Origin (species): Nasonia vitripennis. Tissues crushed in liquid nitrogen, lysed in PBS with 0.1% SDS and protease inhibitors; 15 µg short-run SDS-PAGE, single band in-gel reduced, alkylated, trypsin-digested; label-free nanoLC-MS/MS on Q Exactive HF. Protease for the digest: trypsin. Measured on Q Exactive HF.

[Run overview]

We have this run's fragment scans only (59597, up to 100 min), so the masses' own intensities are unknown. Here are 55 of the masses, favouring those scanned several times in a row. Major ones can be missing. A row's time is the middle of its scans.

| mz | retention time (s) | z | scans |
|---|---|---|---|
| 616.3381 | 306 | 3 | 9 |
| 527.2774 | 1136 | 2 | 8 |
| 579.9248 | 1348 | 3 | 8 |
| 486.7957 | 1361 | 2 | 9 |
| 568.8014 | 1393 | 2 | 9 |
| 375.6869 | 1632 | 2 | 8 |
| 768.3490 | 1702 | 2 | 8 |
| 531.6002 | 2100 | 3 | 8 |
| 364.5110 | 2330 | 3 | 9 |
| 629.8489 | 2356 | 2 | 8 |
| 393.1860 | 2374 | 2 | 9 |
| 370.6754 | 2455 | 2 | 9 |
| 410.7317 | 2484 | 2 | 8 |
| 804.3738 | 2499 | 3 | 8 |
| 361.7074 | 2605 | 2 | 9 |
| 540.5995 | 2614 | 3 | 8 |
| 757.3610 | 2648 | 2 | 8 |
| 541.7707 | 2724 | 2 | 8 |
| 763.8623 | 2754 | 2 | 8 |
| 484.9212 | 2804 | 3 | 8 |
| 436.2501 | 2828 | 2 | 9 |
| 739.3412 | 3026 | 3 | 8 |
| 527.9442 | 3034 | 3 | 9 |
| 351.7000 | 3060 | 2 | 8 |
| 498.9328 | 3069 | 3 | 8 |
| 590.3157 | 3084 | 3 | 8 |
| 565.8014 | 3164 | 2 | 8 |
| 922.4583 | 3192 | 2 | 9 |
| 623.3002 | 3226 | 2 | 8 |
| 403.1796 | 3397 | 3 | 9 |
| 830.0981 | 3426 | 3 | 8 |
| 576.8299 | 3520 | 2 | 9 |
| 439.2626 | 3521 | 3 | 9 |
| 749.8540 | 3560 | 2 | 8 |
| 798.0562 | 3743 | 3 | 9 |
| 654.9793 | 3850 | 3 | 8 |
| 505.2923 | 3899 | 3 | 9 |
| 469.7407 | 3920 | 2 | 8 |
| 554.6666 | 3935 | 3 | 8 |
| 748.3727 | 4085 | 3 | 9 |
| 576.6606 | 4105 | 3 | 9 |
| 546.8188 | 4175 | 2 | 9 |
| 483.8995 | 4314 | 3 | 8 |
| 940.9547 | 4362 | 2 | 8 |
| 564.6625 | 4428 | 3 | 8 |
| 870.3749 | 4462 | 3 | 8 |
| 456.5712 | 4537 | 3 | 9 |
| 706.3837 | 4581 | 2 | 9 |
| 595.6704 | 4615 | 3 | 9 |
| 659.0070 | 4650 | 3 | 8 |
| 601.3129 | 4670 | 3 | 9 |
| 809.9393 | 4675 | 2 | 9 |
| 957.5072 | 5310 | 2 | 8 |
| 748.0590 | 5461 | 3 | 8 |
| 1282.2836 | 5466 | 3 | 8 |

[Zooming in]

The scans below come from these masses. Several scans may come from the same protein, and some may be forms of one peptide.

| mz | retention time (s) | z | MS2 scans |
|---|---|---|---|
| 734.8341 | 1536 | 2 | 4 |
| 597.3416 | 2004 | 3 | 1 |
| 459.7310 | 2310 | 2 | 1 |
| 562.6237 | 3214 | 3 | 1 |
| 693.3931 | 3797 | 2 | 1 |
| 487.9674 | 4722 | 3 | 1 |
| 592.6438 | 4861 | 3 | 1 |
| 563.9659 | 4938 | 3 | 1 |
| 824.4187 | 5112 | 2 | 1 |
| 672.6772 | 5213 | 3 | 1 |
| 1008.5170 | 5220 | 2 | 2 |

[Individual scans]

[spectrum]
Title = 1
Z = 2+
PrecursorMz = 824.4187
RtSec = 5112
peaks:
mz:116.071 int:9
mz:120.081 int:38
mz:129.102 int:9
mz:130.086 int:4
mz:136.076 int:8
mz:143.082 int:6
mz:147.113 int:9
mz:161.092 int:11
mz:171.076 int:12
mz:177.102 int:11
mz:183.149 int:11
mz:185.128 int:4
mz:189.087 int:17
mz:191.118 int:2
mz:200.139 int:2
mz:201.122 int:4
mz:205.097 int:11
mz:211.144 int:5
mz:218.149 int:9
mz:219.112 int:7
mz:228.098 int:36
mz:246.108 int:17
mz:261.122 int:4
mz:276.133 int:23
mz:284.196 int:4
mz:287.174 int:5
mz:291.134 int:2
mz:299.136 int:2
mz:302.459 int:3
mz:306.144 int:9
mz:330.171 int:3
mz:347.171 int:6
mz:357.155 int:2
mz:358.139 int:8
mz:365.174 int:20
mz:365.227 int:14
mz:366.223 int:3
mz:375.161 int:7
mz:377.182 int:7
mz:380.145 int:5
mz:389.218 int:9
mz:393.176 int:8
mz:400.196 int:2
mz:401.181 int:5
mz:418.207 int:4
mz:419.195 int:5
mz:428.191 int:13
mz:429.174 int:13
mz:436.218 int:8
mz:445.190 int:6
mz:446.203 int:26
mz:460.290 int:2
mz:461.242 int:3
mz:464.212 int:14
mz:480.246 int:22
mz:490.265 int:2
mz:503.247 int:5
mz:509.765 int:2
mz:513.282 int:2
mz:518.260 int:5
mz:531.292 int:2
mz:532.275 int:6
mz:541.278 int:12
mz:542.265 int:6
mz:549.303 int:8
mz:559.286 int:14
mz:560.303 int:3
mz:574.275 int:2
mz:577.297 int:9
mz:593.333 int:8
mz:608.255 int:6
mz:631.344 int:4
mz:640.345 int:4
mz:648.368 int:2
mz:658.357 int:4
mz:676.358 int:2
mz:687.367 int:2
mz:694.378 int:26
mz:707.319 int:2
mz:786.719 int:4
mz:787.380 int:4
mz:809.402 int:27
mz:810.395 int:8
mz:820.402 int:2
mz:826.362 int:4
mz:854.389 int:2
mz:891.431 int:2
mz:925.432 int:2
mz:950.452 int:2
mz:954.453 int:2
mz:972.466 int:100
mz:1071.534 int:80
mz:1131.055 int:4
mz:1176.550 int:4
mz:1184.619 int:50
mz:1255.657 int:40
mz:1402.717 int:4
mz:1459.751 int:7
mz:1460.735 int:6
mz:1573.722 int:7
Candidate peptides:
- STGFALVYDTLDFAK (near certain, 99%)
Protein: 40S ribosomal protein S24 (100122507, A0A7M7G9D2)
Ion assignments: 972.466 -> y8, 1071.534 -> y9, 1184.619 -> y10, 1255.657 -> y11, 120.081 -> F immonium, 228.098 -> b3-H2O, 809.402 -> y7, 694.378 -> y6, 446.203 -> b5-H2O, 276.133 -> internal-GFA, 480.246 -> y4, 246.108 -> b3, 189.087 -> b2, 559.286 -> b6-H2O, 464.212 -> b5, 171.076 -> b2-H2O, 161.092 -> a2, 205.097 -> internal-GF, 177.102 -> internal-GF-CO, 129.102 -> y1-H2O, 218.149 -> y2, 577.297 -> b6, 389.218 -> internal-GFAL, 147.113 -> y1, 306.144 -> internal-TGF, 593.333 -> y5, 436.218 -> a5, 136.076 -> Y immonium, 393.176 -> b4, 549.303 -> a6, 1459.751 -> y13, 377.182 -> internal-TGFA, 219.112 -> internal-FA, 445.190 -> internal-DTLD, 380.145 -> internal-YDT, 201.122 -> y2-NH3, 185.128 -> internal-AL, 658.357 -> b7-H2O, 1402.717 -> y12, 284.196 -> internal-ALV, 130.086 -> y1-NH3, 200.139 -> y2-H2O, 954.453 -> b9, 191.118 -> internal-FA-CO

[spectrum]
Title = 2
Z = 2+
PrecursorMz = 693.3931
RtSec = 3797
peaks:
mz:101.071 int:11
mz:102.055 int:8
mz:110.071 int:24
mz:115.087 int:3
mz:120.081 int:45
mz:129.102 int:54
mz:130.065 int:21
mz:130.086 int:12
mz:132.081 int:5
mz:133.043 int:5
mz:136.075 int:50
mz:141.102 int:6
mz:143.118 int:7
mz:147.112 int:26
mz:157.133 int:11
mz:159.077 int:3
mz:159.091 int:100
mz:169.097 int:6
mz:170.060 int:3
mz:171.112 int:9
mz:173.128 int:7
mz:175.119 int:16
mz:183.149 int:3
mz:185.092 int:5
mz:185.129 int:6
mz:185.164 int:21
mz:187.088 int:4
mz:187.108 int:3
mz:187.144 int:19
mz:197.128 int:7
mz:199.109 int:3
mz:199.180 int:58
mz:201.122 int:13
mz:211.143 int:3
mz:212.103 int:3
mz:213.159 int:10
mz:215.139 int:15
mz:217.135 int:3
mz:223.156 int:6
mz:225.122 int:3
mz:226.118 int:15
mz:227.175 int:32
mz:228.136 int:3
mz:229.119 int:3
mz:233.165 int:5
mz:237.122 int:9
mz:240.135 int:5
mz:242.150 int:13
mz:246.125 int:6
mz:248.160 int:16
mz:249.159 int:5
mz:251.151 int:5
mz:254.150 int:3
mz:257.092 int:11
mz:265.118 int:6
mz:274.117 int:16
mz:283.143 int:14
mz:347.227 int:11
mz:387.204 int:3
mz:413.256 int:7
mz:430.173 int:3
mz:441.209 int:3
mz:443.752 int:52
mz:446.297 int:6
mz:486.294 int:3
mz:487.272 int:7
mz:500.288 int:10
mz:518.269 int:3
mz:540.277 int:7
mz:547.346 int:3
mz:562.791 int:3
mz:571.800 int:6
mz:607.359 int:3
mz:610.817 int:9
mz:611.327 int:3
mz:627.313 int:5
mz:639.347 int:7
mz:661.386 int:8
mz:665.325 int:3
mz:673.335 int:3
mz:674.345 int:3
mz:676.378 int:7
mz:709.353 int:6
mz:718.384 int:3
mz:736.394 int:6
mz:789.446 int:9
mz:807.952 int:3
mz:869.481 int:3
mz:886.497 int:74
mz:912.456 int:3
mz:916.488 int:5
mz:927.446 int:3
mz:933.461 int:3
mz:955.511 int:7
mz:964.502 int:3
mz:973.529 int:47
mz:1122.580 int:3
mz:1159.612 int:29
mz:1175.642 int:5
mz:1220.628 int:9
Candidate peptides:
- LLWSPQNTVVTK (near certain, 99%)
Protein: AP-1 complex subunit gamma (A0A7M7M1Q0)
Ion assignments: 159.091 -> W immonium, 886.497 -> y8, 199.180 -> a2, 129.102 -> y1-H2O, 443.752 -> y8++, 973.529 -> y9, 227.175 -> b2, 1159.612 -> y10, 147.112 -> y1, 274.117 -> internal-WS, 248.160 -> y2, 226.118 -> internal-PQ, 201.122 -> internal-TV, 130.086 -> y1-NH3, 347.227 -> y3, 101.071 -> Q immonium, 500.288 -> b4, 789.446 -> y7, 661.386 -> y6, 413.256 -> b3, 173.128 -> internal-TV-CO, 639.347 -> internal-PQNTVV, 540.277 -> internal-PQNTV, 955.511 -> y9-H2O, 487.272 -> y9++, 246.125 -> internal-WS-CO, 446.297 -> y4, 571.800 -> y10-NH3++, 185.092 -> internal-SP, 387.204 -> internal-LWS, 441.209 -> internal-PQNT, 547.346 -> y5

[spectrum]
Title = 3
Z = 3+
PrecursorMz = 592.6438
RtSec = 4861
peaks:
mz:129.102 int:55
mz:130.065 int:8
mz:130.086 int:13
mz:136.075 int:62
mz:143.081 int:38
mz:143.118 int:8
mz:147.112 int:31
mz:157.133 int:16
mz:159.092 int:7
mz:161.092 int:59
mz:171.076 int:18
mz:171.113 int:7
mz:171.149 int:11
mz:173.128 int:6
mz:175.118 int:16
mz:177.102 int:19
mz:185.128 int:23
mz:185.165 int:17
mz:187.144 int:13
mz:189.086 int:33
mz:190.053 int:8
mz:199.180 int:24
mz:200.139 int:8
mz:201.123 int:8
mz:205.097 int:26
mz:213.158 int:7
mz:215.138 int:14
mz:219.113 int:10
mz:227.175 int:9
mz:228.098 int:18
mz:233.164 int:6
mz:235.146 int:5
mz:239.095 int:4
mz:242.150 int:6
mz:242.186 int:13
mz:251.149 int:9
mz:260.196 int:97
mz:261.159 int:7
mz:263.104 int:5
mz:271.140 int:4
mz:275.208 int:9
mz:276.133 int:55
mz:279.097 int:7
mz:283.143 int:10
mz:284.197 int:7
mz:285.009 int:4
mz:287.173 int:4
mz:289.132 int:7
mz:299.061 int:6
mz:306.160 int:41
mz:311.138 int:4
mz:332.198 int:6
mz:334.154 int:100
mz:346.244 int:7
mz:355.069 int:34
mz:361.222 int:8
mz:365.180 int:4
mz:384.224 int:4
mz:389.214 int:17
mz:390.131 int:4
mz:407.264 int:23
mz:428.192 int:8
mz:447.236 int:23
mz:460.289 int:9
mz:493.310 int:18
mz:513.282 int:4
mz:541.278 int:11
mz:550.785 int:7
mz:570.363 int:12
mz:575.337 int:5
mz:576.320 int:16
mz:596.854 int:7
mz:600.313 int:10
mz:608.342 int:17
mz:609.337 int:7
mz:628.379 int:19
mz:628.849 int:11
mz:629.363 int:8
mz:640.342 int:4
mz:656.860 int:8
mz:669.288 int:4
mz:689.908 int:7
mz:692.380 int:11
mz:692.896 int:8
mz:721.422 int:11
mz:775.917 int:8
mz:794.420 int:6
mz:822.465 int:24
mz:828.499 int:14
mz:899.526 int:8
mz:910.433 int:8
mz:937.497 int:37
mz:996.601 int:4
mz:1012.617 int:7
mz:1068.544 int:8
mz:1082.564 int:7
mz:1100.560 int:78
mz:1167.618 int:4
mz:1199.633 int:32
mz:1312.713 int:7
Against scan 1, the neutral mass is about 128.09 Da heavier. Shared peaks include scan 1's b2 and y1. Shifted by that mass: scan 1's y2 to 346.244 (y3 here), y4 to 608.342 (y5 here), y5 to 721.422 (y6 here), y6 to 822.465 (y7 here), y7 to 937.497 (y8 here).
Candidate peptides:
- STGFALVYDTLDFAKK (near certain, 99%)
Protein: 40S ribosomal protein S24 (100122507, A0A7M7G9D2)
Ion assignments: 1100.560 -> y9, 136.075 -> Y immonium, 161.092 -> a2, 129.102 -> y1-H2O, 276.133 -> internal-GFA, 937.497 -> y8, 189.086 -> b2, 1199.633 -> y10, 147.112 -> y1, 822.465 -> y7, 171.076 -> b2-H2O, 228.098 -> b3-H2O, 493.310 -> y4, 608.342 -> y5, 389.214 -> internal-GFAL, 130.086 -> y1-NH3, 692.380 -> y12++, 721.422 -> y6, 600.313 -> y10++, 275.208 -> y2, 656.860 -> y11++, 346.244 -> y3, 550.785 -> y9++, 284.197 -> internal-ALV, 1312.713 -> y11, 1082.564 -> y9-H2O, 794.420 -> y14++, 332.198 -> internal-FAL

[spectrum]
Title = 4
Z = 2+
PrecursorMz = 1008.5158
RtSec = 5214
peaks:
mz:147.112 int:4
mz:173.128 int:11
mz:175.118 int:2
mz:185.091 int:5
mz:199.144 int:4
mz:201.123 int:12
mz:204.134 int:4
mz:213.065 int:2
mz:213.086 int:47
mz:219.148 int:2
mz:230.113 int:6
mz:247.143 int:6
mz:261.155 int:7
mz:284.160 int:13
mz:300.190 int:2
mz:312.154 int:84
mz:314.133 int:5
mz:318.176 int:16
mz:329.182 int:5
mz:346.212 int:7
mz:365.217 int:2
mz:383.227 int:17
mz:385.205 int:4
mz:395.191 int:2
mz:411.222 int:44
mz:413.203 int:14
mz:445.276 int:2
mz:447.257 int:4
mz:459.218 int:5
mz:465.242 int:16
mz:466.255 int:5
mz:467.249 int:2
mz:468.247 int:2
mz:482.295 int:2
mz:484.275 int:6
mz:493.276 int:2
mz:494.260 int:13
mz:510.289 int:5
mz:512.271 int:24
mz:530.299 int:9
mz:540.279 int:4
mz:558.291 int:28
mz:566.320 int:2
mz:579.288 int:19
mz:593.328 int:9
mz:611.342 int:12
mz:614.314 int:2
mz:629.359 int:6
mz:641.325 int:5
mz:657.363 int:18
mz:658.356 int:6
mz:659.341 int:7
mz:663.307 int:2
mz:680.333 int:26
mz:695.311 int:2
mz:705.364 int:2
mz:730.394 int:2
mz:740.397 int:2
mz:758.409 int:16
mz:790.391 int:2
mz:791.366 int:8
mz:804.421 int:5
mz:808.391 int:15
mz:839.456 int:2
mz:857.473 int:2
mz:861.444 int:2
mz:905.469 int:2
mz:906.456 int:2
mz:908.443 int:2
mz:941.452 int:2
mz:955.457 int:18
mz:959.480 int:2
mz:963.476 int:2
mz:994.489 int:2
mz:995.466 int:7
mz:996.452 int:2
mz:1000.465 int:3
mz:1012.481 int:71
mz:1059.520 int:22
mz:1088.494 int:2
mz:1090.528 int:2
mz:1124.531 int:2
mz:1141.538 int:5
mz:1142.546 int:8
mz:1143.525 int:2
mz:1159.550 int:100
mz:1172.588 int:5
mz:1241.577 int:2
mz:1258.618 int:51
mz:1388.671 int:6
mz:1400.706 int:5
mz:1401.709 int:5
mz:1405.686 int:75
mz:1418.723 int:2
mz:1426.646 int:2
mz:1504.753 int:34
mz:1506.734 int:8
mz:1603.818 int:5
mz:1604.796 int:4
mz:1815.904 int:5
Candidate peptides:
- VTPDVVFVFGFQTNFGGGK (near certain, 99%)
Protein: 40S ribosomal protein S24 (100122507, A0A7M7G9D2)
Ion assignments: 1159.550 -> y11, 312.154 -> internal-PDV, 1405.686 -> y13, 1012.481 -> y10, 1258.618 -> y12, 213.086 -> internal-PD, 411.222 -> internal-PDVV, 1504.753 -> y14, 558.291 -> internal-PDVVF, 680.333 -> y7, 512.271 -> b5, 579.288 -> y6, 955.457 -> y9, 318.176 -> y4, 465.242 -> y5, 758.409 -> b7, 808.391 -> y8, 413.203 -> b4, 494.260 -> b5-H2O, 201.123 -> b2, 611.342 -> b6, 173.128 -> a2, 593.328 -> b6-H2O, 791.366 -> y8-NH3, 346.212 -> internal-VVF, 261.155 -> y3, 230.113 -> internal-QT, 247.143 -> internal-VF, 1388.671 -> y13-NH3, 484.275 -> a5, 1141.538 -> y11-H2O, 185.091 -> internal-PD-CO, 314.133 -> internal-TPD, 1815.904 -> y17, 1603.818 -> y15, 147.112 -> y1, 385.205 -> a4, 204.134 -> y2, 199.144 -> internal-VV, 857.473 -> b8, 740.397 -> b7-H2O, 219.148 -> internal-VF-CO, 839.456 -> b8-H2O, 445.276 -> internal-VVFV, 395.191 -> b4-H2O, 493.276 -> internal-VFVF, 663.307 -> y7-NH3

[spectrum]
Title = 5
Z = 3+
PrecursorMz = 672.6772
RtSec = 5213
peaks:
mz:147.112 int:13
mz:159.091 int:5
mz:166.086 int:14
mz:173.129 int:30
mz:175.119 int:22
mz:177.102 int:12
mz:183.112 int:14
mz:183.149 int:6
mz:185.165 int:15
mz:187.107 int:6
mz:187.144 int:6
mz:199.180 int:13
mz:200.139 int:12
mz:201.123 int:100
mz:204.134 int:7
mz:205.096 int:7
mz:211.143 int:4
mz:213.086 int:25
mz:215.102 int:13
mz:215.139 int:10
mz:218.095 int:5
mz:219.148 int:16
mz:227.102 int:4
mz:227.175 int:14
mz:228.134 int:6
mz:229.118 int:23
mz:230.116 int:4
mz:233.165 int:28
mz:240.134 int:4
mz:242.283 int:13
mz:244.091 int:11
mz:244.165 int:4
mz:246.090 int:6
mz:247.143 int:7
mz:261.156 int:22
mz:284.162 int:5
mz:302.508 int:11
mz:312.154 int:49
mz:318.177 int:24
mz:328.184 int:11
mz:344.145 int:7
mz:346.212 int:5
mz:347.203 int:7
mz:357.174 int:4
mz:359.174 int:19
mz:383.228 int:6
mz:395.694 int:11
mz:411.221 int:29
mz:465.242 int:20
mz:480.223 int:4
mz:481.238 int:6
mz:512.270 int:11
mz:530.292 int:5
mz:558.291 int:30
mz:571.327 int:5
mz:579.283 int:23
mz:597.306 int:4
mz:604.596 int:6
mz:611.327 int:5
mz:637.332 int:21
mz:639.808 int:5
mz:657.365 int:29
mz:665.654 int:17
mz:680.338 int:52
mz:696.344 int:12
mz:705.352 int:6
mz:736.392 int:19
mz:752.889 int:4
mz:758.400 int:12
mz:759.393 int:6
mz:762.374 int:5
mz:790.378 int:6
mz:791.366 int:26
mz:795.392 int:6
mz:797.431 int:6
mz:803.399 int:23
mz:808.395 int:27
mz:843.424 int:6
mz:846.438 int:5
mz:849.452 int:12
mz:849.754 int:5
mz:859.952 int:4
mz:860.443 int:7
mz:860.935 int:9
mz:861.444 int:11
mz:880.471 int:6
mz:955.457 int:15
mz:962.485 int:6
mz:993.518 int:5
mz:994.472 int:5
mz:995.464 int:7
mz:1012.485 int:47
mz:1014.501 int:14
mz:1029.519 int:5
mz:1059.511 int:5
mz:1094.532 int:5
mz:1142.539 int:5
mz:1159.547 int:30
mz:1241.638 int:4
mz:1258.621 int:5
The same neutral mass as scan 4, in a different charge state and at about the same time. Shared peaks include that scan's y5, y6, y7, y8, y9, y10, y11 and y12.
Candidate peptides:
- VTPDVVFVFGFQTNFGGGK (near certain, 99%)
Protein: 40S ribosomal protein S24 (100122507, A0A7M7G9D2)
Ion assignments: 201.123 -> b2, 680.338 -> y7, 312.154 -> internal-PDV, 1012.485 -> y10, 1159.547 -> y11, 173.129 -> a2, 558.291 -> internal-PDVVF, 411.221 -> internal-PDVV, 808.395 -> y8, 791.366 -> y8-NH3, 318.177 -> y4, 579.283 -> y6, 261.156 -> y3, 465.242 -> y5, 955.457 -> y9, 183.112 -> b2-H2O, 147.112 -> y1, 758.400 -> b7, 512.270 -> b5, 395.694 -> y8-H2O++, 995.464 -> y10-NH3, 204.134 -> y2, 790.378 -> y8-H2O, 187.107 -> y2-NH3, 1142.539 -> y11-NH3, 994.472 -> y10-H2O, 346.212 -> internal-VVF, 1258.621 -> y12, 752.889 -> y14++, 480.223 -> internal-FGFQ

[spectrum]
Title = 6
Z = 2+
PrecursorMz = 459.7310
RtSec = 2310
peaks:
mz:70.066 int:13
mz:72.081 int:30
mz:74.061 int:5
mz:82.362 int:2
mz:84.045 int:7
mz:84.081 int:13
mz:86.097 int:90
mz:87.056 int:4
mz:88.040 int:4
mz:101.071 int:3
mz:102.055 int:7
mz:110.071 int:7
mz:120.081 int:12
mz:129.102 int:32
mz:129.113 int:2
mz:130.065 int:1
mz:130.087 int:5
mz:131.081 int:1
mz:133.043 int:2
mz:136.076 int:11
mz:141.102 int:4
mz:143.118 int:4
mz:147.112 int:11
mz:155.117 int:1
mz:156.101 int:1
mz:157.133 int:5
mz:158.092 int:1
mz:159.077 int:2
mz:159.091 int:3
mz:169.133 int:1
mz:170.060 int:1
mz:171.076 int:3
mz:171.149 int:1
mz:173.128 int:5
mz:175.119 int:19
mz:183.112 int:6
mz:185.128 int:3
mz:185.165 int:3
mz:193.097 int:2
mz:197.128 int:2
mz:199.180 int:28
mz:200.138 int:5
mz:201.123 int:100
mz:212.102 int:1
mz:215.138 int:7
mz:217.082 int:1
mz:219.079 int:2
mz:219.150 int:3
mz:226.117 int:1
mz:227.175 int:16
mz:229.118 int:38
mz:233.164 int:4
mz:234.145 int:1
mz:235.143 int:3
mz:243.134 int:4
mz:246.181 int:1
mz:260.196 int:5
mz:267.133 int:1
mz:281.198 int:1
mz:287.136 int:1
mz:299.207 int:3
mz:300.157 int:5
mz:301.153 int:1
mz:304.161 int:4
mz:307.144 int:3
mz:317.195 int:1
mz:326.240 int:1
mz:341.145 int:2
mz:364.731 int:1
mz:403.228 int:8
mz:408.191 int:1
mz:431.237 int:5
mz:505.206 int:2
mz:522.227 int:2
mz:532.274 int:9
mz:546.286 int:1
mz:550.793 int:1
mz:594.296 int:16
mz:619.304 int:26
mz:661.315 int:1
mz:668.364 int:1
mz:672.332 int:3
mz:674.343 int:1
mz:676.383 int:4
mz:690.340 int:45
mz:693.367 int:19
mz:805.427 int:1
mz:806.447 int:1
Candidate peptides:
- DLASEVER (near certain, 99%)
Protein: AP-1 complex subunit gamma (A0A7M7M1Q0)
Ion assignments: 201.123 -> a2, 86.097 -> L/I immonium, 690.340 -> y6, 229.118 -> b2, 72.081 -> V immonium, 619.304 -> y5, 175.119 -> y1, 532.274 -> y4, 403.228 -> y3, 84.045 -> E-H2O immonium, 102.055 -> E immonium, 157.133 -> internal-LA-CO, 300.157 -> b3, 88.040 -> a1, 304.161 -> y2, 185.128 -> internal-LA, 672.332 -> y6-H2O, 129.113 -> R immonium, 159.077 -> internal-AS, 217.082 -> internal-SE, 301.153 -> y5-H2O++, 131.081 -> internal-AS-CO, 287.136 -> y2-NH3, 158.092 -> y1-NH3
Looks chimeric with: LLVYNAAR (2+, m/z 460.27): 227.175 -> b2, 317.195 -> y3, 431.237 -> y4, 594.296 -> y5, 693.367 -> y6, 806.447 -> y7

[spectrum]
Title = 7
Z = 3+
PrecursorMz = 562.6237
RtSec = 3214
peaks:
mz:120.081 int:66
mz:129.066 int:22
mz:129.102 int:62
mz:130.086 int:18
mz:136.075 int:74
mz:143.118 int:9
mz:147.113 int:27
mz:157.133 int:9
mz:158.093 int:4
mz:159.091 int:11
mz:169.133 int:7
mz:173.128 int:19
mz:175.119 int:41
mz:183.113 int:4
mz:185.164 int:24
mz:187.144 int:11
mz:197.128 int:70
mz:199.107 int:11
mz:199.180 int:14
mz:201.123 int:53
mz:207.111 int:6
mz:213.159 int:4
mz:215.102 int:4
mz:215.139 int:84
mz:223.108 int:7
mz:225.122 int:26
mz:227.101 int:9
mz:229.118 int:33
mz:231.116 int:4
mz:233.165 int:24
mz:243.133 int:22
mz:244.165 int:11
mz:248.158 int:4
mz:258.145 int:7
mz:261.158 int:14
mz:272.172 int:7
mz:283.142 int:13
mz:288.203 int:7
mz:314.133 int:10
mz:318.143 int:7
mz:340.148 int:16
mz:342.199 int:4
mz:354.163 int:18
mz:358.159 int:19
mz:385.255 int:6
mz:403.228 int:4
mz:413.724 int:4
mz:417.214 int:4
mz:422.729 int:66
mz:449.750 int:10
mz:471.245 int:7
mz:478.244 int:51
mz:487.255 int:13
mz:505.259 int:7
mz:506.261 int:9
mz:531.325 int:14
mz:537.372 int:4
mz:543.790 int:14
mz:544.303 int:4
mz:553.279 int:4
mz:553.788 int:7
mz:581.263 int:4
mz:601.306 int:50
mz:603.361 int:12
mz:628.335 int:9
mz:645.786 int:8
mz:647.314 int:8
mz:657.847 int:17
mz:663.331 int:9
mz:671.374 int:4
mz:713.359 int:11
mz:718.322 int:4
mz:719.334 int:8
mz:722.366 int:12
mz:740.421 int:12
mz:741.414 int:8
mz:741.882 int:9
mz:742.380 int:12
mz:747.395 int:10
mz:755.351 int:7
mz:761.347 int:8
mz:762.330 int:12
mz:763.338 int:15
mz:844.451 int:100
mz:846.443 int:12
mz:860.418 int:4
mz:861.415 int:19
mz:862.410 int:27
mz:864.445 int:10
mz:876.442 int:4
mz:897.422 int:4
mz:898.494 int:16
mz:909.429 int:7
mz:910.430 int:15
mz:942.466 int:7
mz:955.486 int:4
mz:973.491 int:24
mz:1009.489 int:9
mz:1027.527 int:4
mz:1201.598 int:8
Candidate peptides:
- EIEIDIEPTDKVER (near certain, 99%)
Protein: Ubiquitin-like protein NEDD8 (100114789, A0A7M7GAE1)
Ion assignments: 844.451 -> y7, 215.139 -> a2, 422.729 -> y7++, 478.244 -> y8-H2O++, 601.306 -> y10++, 175.119 -> y1, 225.122 -> b2-H2O, 973.491 -> y8, 243.133 -> b2, 358.159 -> internal-EID, 354.163 -> b3-H2O, 657.847 -> y11++, 340.148 -> internal-EID-H2O, 543.790 -> y9++, 531.325 -> y4, 487.255 -> y8++, 722.366 -> y12++, 713.359 -> b6, 747.395 -> y6, 314.133 -> internal-PTD, 628.335 -> y5-H2O, 1201.598 -> y10, 471.245 -> internal-IEID, 158.093 -> y1-NH3, 413.724 -> y7-H2O++, 403.228 -> y3, 955.486 -> y8-H2O, 342.199 -> internal-IDI

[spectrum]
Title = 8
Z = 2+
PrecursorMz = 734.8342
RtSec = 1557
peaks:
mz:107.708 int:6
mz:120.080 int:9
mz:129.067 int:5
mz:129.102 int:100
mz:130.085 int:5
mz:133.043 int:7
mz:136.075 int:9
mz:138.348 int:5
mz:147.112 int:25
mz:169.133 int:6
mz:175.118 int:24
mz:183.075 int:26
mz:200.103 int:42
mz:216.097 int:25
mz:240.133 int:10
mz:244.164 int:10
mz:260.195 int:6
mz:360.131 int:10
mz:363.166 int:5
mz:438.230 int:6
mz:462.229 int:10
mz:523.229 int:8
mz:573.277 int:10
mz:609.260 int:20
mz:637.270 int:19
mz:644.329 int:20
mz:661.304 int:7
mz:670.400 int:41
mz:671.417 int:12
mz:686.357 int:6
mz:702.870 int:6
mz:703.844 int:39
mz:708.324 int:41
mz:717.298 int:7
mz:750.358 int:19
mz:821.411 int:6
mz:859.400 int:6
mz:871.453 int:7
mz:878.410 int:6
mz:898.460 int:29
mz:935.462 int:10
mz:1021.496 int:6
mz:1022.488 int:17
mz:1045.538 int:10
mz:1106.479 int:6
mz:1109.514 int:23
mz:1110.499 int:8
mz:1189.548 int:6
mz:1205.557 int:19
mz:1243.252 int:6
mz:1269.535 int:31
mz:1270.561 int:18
Candidate peptides:
- AQC(cam)SSNIVM(ox)SAER (very likely, 90%)
Protein: AP-1 complex subunit gamma (A0A7M7M1Q0)
Ion assignments: 200.103 -> b2, 708.324 -> y6, 1269.535 -> y11, 183.075 -> b2-NH3, 175.118 -> y1, 1109.514 -> y10, 609.260 -> y5, 644.329 -> y6-CH4SO, 1022.488 -> y9, 462.229 -> y4, 935.462 -> y8, 360.131 -> b3, 871.453 -> y8-CH4SO, 133.043 -> C(cam) immonium, 821.411 -> y7
Looks chimeric with: TNFNNQINSNM(ox)R (2+, m/z 734.83): 216.097 -> b2, 363.166 -> b3, 523.229 -> y4, 637.270 -> y5, 878.410 -> y7

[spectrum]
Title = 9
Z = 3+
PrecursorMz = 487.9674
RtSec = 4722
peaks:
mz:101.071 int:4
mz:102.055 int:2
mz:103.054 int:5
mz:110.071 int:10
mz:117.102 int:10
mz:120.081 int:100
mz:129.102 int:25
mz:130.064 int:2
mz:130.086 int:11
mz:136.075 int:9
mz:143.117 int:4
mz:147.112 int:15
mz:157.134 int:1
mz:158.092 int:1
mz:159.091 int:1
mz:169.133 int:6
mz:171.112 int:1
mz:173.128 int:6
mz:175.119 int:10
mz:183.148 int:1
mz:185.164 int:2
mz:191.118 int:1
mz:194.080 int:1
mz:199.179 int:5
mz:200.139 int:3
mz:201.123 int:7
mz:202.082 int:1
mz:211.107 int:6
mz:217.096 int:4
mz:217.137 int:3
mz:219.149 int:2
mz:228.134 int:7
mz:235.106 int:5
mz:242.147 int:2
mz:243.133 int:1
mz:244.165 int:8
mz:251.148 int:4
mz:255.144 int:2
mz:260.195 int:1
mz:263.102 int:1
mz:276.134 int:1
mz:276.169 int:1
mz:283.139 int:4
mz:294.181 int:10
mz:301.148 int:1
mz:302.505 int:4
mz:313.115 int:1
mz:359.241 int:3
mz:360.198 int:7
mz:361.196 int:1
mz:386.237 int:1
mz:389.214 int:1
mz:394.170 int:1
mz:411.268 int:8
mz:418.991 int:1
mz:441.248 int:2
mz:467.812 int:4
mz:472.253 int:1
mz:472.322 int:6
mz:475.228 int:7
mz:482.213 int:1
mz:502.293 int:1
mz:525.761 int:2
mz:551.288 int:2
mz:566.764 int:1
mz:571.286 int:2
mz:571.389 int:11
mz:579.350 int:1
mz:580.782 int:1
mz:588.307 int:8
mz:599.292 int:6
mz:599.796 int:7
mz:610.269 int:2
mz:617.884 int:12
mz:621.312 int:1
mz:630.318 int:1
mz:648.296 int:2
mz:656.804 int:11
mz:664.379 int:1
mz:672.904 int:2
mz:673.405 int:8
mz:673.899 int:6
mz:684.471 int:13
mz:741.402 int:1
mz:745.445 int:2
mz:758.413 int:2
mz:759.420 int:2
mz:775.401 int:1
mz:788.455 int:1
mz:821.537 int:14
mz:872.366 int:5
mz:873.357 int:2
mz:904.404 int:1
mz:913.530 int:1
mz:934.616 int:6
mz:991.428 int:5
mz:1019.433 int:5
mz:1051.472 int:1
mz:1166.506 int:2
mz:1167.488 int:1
Candidate peptides:
- VQGGSVLHLVLALR (near certain, 99%)
Protein: Ubiquitin-like protein NEDD8 (100114789, A0A7M7GAE1)
Ion assignments: 821.537 -> y7, 684.471 -> y6, 617.884 -> y12++, 571.389 -> y5, 110.071 -> H immonium, 175.119 -> y1, 673.405 -> y13-NH3++, 411.268 -> y7++, 228.134 -> b2, 472.322 -> y4, 211.107 -> b2-NH3, 934.616 -> y8, 101.071 -> Q immonium, 467.812 -> y8++, 200.139 -> a2, 359.241 -> y3, 672.904 -> y13-H2O++, 301.148 -> internal-GGSV, 158.092 -> y1-NH3, 202.082 -> internal-GGS

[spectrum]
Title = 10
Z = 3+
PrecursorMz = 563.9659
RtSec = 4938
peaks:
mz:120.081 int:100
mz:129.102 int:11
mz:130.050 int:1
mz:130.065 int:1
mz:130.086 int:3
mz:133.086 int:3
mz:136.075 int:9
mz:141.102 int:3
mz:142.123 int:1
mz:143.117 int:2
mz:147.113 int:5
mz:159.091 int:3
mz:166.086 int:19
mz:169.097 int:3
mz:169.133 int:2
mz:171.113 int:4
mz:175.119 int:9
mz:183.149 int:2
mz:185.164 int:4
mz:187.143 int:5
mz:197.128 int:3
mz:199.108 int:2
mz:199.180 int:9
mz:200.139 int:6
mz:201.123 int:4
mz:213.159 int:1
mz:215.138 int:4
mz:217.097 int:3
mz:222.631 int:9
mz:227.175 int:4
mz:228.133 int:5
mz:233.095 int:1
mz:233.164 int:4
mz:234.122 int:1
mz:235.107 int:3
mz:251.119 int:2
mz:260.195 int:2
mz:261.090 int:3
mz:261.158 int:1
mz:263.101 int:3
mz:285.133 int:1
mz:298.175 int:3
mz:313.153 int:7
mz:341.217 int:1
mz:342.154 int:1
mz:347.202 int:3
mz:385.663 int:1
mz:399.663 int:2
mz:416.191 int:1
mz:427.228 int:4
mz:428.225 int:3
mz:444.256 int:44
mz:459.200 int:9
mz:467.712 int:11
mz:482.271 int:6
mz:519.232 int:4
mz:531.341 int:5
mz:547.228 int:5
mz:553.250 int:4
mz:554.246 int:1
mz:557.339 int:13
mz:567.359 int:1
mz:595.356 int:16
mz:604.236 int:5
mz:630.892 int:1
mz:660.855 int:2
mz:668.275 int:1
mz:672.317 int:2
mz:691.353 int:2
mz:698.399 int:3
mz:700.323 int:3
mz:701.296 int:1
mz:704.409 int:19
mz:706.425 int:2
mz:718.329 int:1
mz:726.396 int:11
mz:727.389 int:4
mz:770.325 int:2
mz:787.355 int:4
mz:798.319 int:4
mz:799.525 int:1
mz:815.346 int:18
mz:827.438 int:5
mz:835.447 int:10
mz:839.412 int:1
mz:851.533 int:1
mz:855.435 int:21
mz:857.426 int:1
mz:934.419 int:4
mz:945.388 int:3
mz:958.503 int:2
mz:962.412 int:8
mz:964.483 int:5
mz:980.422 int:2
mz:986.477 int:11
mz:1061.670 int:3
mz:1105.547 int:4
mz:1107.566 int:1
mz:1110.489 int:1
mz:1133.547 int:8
Candidate peptides:
- RVPELMEMFLPATR (near certain, 99%)
Protein: AP-1 complex subunit gamma (A0A7M7M1Q0)
Ion assignments: 120.081 -> b2-NH3++, 444.256 -> y4, 855.435 -> b7, 704.409 -> y6, 595.356 -> b5, 557.339 -> y5, 726.396 -> b6, 986.477 -> b8, 835.447 -> y7, 175.119 -> y1, 222.631 -> y4++, 1133.547 -> b9, 482.271 -> b4, 964.483 -> y8, 827.438 -> a7, 427.228 -> y4-NH3, 233.164 -> internal-FL-CO, 1105.547 -> a9, 141.102 -> internal-PA-CO, 428.225 -> b7++, 261.090 -> internal-ME, 698.399 -> a6, 347.202 -> y3, 169.097 -> internal-PA, 197.128 -> internal-VP, 169.133 -> internal-VP-CO, 567.359 -> a5, 233.095 -> internal-ME-CO, 261.158 -> internal-FL

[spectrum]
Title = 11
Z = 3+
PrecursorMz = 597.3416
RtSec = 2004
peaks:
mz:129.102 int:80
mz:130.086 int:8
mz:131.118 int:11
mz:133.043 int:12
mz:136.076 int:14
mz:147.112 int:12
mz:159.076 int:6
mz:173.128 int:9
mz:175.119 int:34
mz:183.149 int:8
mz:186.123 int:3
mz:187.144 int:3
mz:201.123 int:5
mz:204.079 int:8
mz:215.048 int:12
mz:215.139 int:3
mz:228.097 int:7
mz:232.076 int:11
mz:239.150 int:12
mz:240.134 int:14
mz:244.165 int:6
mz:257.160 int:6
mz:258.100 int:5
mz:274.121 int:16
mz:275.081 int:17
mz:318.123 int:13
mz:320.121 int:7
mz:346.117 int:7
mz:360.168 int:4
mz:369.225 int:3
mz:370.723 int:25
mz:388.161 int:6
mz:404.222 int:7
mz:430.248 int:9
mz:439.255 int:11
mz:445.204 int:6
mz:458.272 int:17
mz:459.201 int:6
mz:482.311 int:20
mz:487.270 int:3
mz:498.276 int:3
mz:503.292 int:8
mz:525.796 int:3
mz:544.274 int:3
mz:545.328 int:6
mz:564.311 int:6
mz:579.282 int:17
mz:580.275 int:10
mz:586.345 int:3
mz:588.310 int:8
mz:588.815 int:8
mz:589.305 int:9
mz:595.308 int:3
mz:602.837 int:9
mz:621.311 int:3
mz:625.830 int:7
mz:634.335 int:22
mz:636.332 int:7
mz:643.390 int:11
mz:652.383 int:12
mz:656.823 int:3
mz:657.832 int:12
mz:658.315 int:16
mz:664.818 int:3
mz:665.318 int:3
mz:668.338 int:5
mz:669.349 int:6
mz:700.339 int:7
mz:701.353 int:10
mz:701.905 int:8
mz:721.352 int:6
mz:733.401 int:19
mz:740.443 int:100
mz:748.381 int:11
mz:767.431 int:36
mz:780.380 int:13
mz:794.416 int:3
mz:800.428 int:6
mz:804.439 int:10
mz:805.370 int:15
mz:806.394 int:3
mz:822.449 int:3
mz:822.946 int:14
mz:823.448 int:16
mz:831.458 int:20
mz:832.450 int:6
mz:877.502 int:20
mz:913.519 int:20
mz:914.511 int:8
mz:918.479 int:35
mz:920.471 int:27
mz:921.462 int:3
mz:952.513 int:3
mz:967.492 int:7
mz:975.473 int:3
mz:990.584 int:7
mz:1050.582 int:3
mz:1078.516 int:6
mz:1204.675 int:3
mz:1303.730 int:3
Candidate peptides:
- KQMVVDVLHPGKPSVR (near certain, 99%)
Protein: 40S ribosomal protein S24 (100122507, A0A7M7G9D2)
Ion assignments: 740.443 -> y7, 767.431 -> y14++, 175.119 -> y1, 370.723 -> y7++, 831.458 -> y15++, 877.502 -> y8, 913.519 -> b8, 458.272 -> y4, 823.448 -> y15-NH3++ 13C, 822.946 -> y15-NH3++, 240.134 -> b2-NH3, 652.383 -> y12++, 239.150 -> b2-H2O, 643.390 -> y6, 439.255 -> y8++, 701.353 -> b6, 602.837 -> b11++, 430.248 -> y8-H2O++, 701.905 -> y13++, 990.584 -> y9, 800.428 -> b7, 545.328 -> y10++, 257.160 -> b2, 1204.675 -> y11, 1050.582 -> b9, 525.796 -> b9++, 586.345 -> b5, 1303.730 -> y12, 822.449 -> y15-H2O++, 487.270 -> b4

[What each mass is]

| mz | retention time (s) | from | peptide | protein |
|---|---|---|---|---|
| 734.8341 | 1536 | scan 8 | AQC(cam)SSNIVM(ox)SAER | AP-1 complex subunit gamma (A0A7M7M1Q0) |
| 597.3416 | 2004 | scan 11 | KQMVVDVLHPGKPSVR | 40S ribosomal protein S24 (A0A7M7G9D2) |
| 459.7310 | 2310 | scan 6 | DLASEVER | AP-1 complex subunit gamma (A0A7M7M1Q0) |
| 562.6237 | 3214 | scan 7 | EIEIDIEPTDKVER | Ubiquitin-like protein NEDD8 (A0A7M7GAE1) |
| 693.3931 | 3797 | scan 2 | LLWSPQNTVVTK | AP-1 complex subunit gamma (A0A7M7M1Q0) |
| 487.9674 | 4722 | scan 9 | VQGGSVLHLVLALR | Ubiquitin-like protein NEDD8 (A0A7M7GAE1) |
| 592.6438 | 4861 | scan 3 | STGFALVYDTLDFAKK | 40S ribosomal protein S24 (A0A7M7G9D2) |
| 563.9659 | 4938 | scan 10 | RVPELMEMFLPATR | AP-1 complex subunit gamma (A0A7M7M1Q0) |
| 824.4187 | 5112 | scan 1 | STGFALVYDTLDFAK | 40S ribosomal protein S24 (A0A7M7G9D2) |
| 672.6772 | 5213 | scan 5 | VTPDVVFVFGFQTNFGGGK | 40S ribosomal protein S24 (A0A7M7G9D2) |
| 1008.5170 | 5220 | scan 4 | VTPDVVFVFGFQTNFGGGK | 40S ribosomal protein S24 (A0A7M7G9D2) |

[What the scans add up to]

- Scans 1, 3, 4, 5 and 11: 4 peptides of 40S ribosomal protein S24 (100122507, A0A7M7G9D2). These scans cover residues 20-35 and 49-83 of its 133 residues.
- Scans 2, 6, 8 and 10: 4 peptides of AP-1 complex subunit gamma (A0A7M7M1Q0). These scans cover residues 169-176, 199-212, 436-448 and 553-564 of its 881 residues.
- Scans 7 and 9: 2 peptides of Ubiquitin-like protein NEDD8 (100114789, A0A7M7GAE1). These scans cover residues 12-25 and 61-74 of its 77 residues.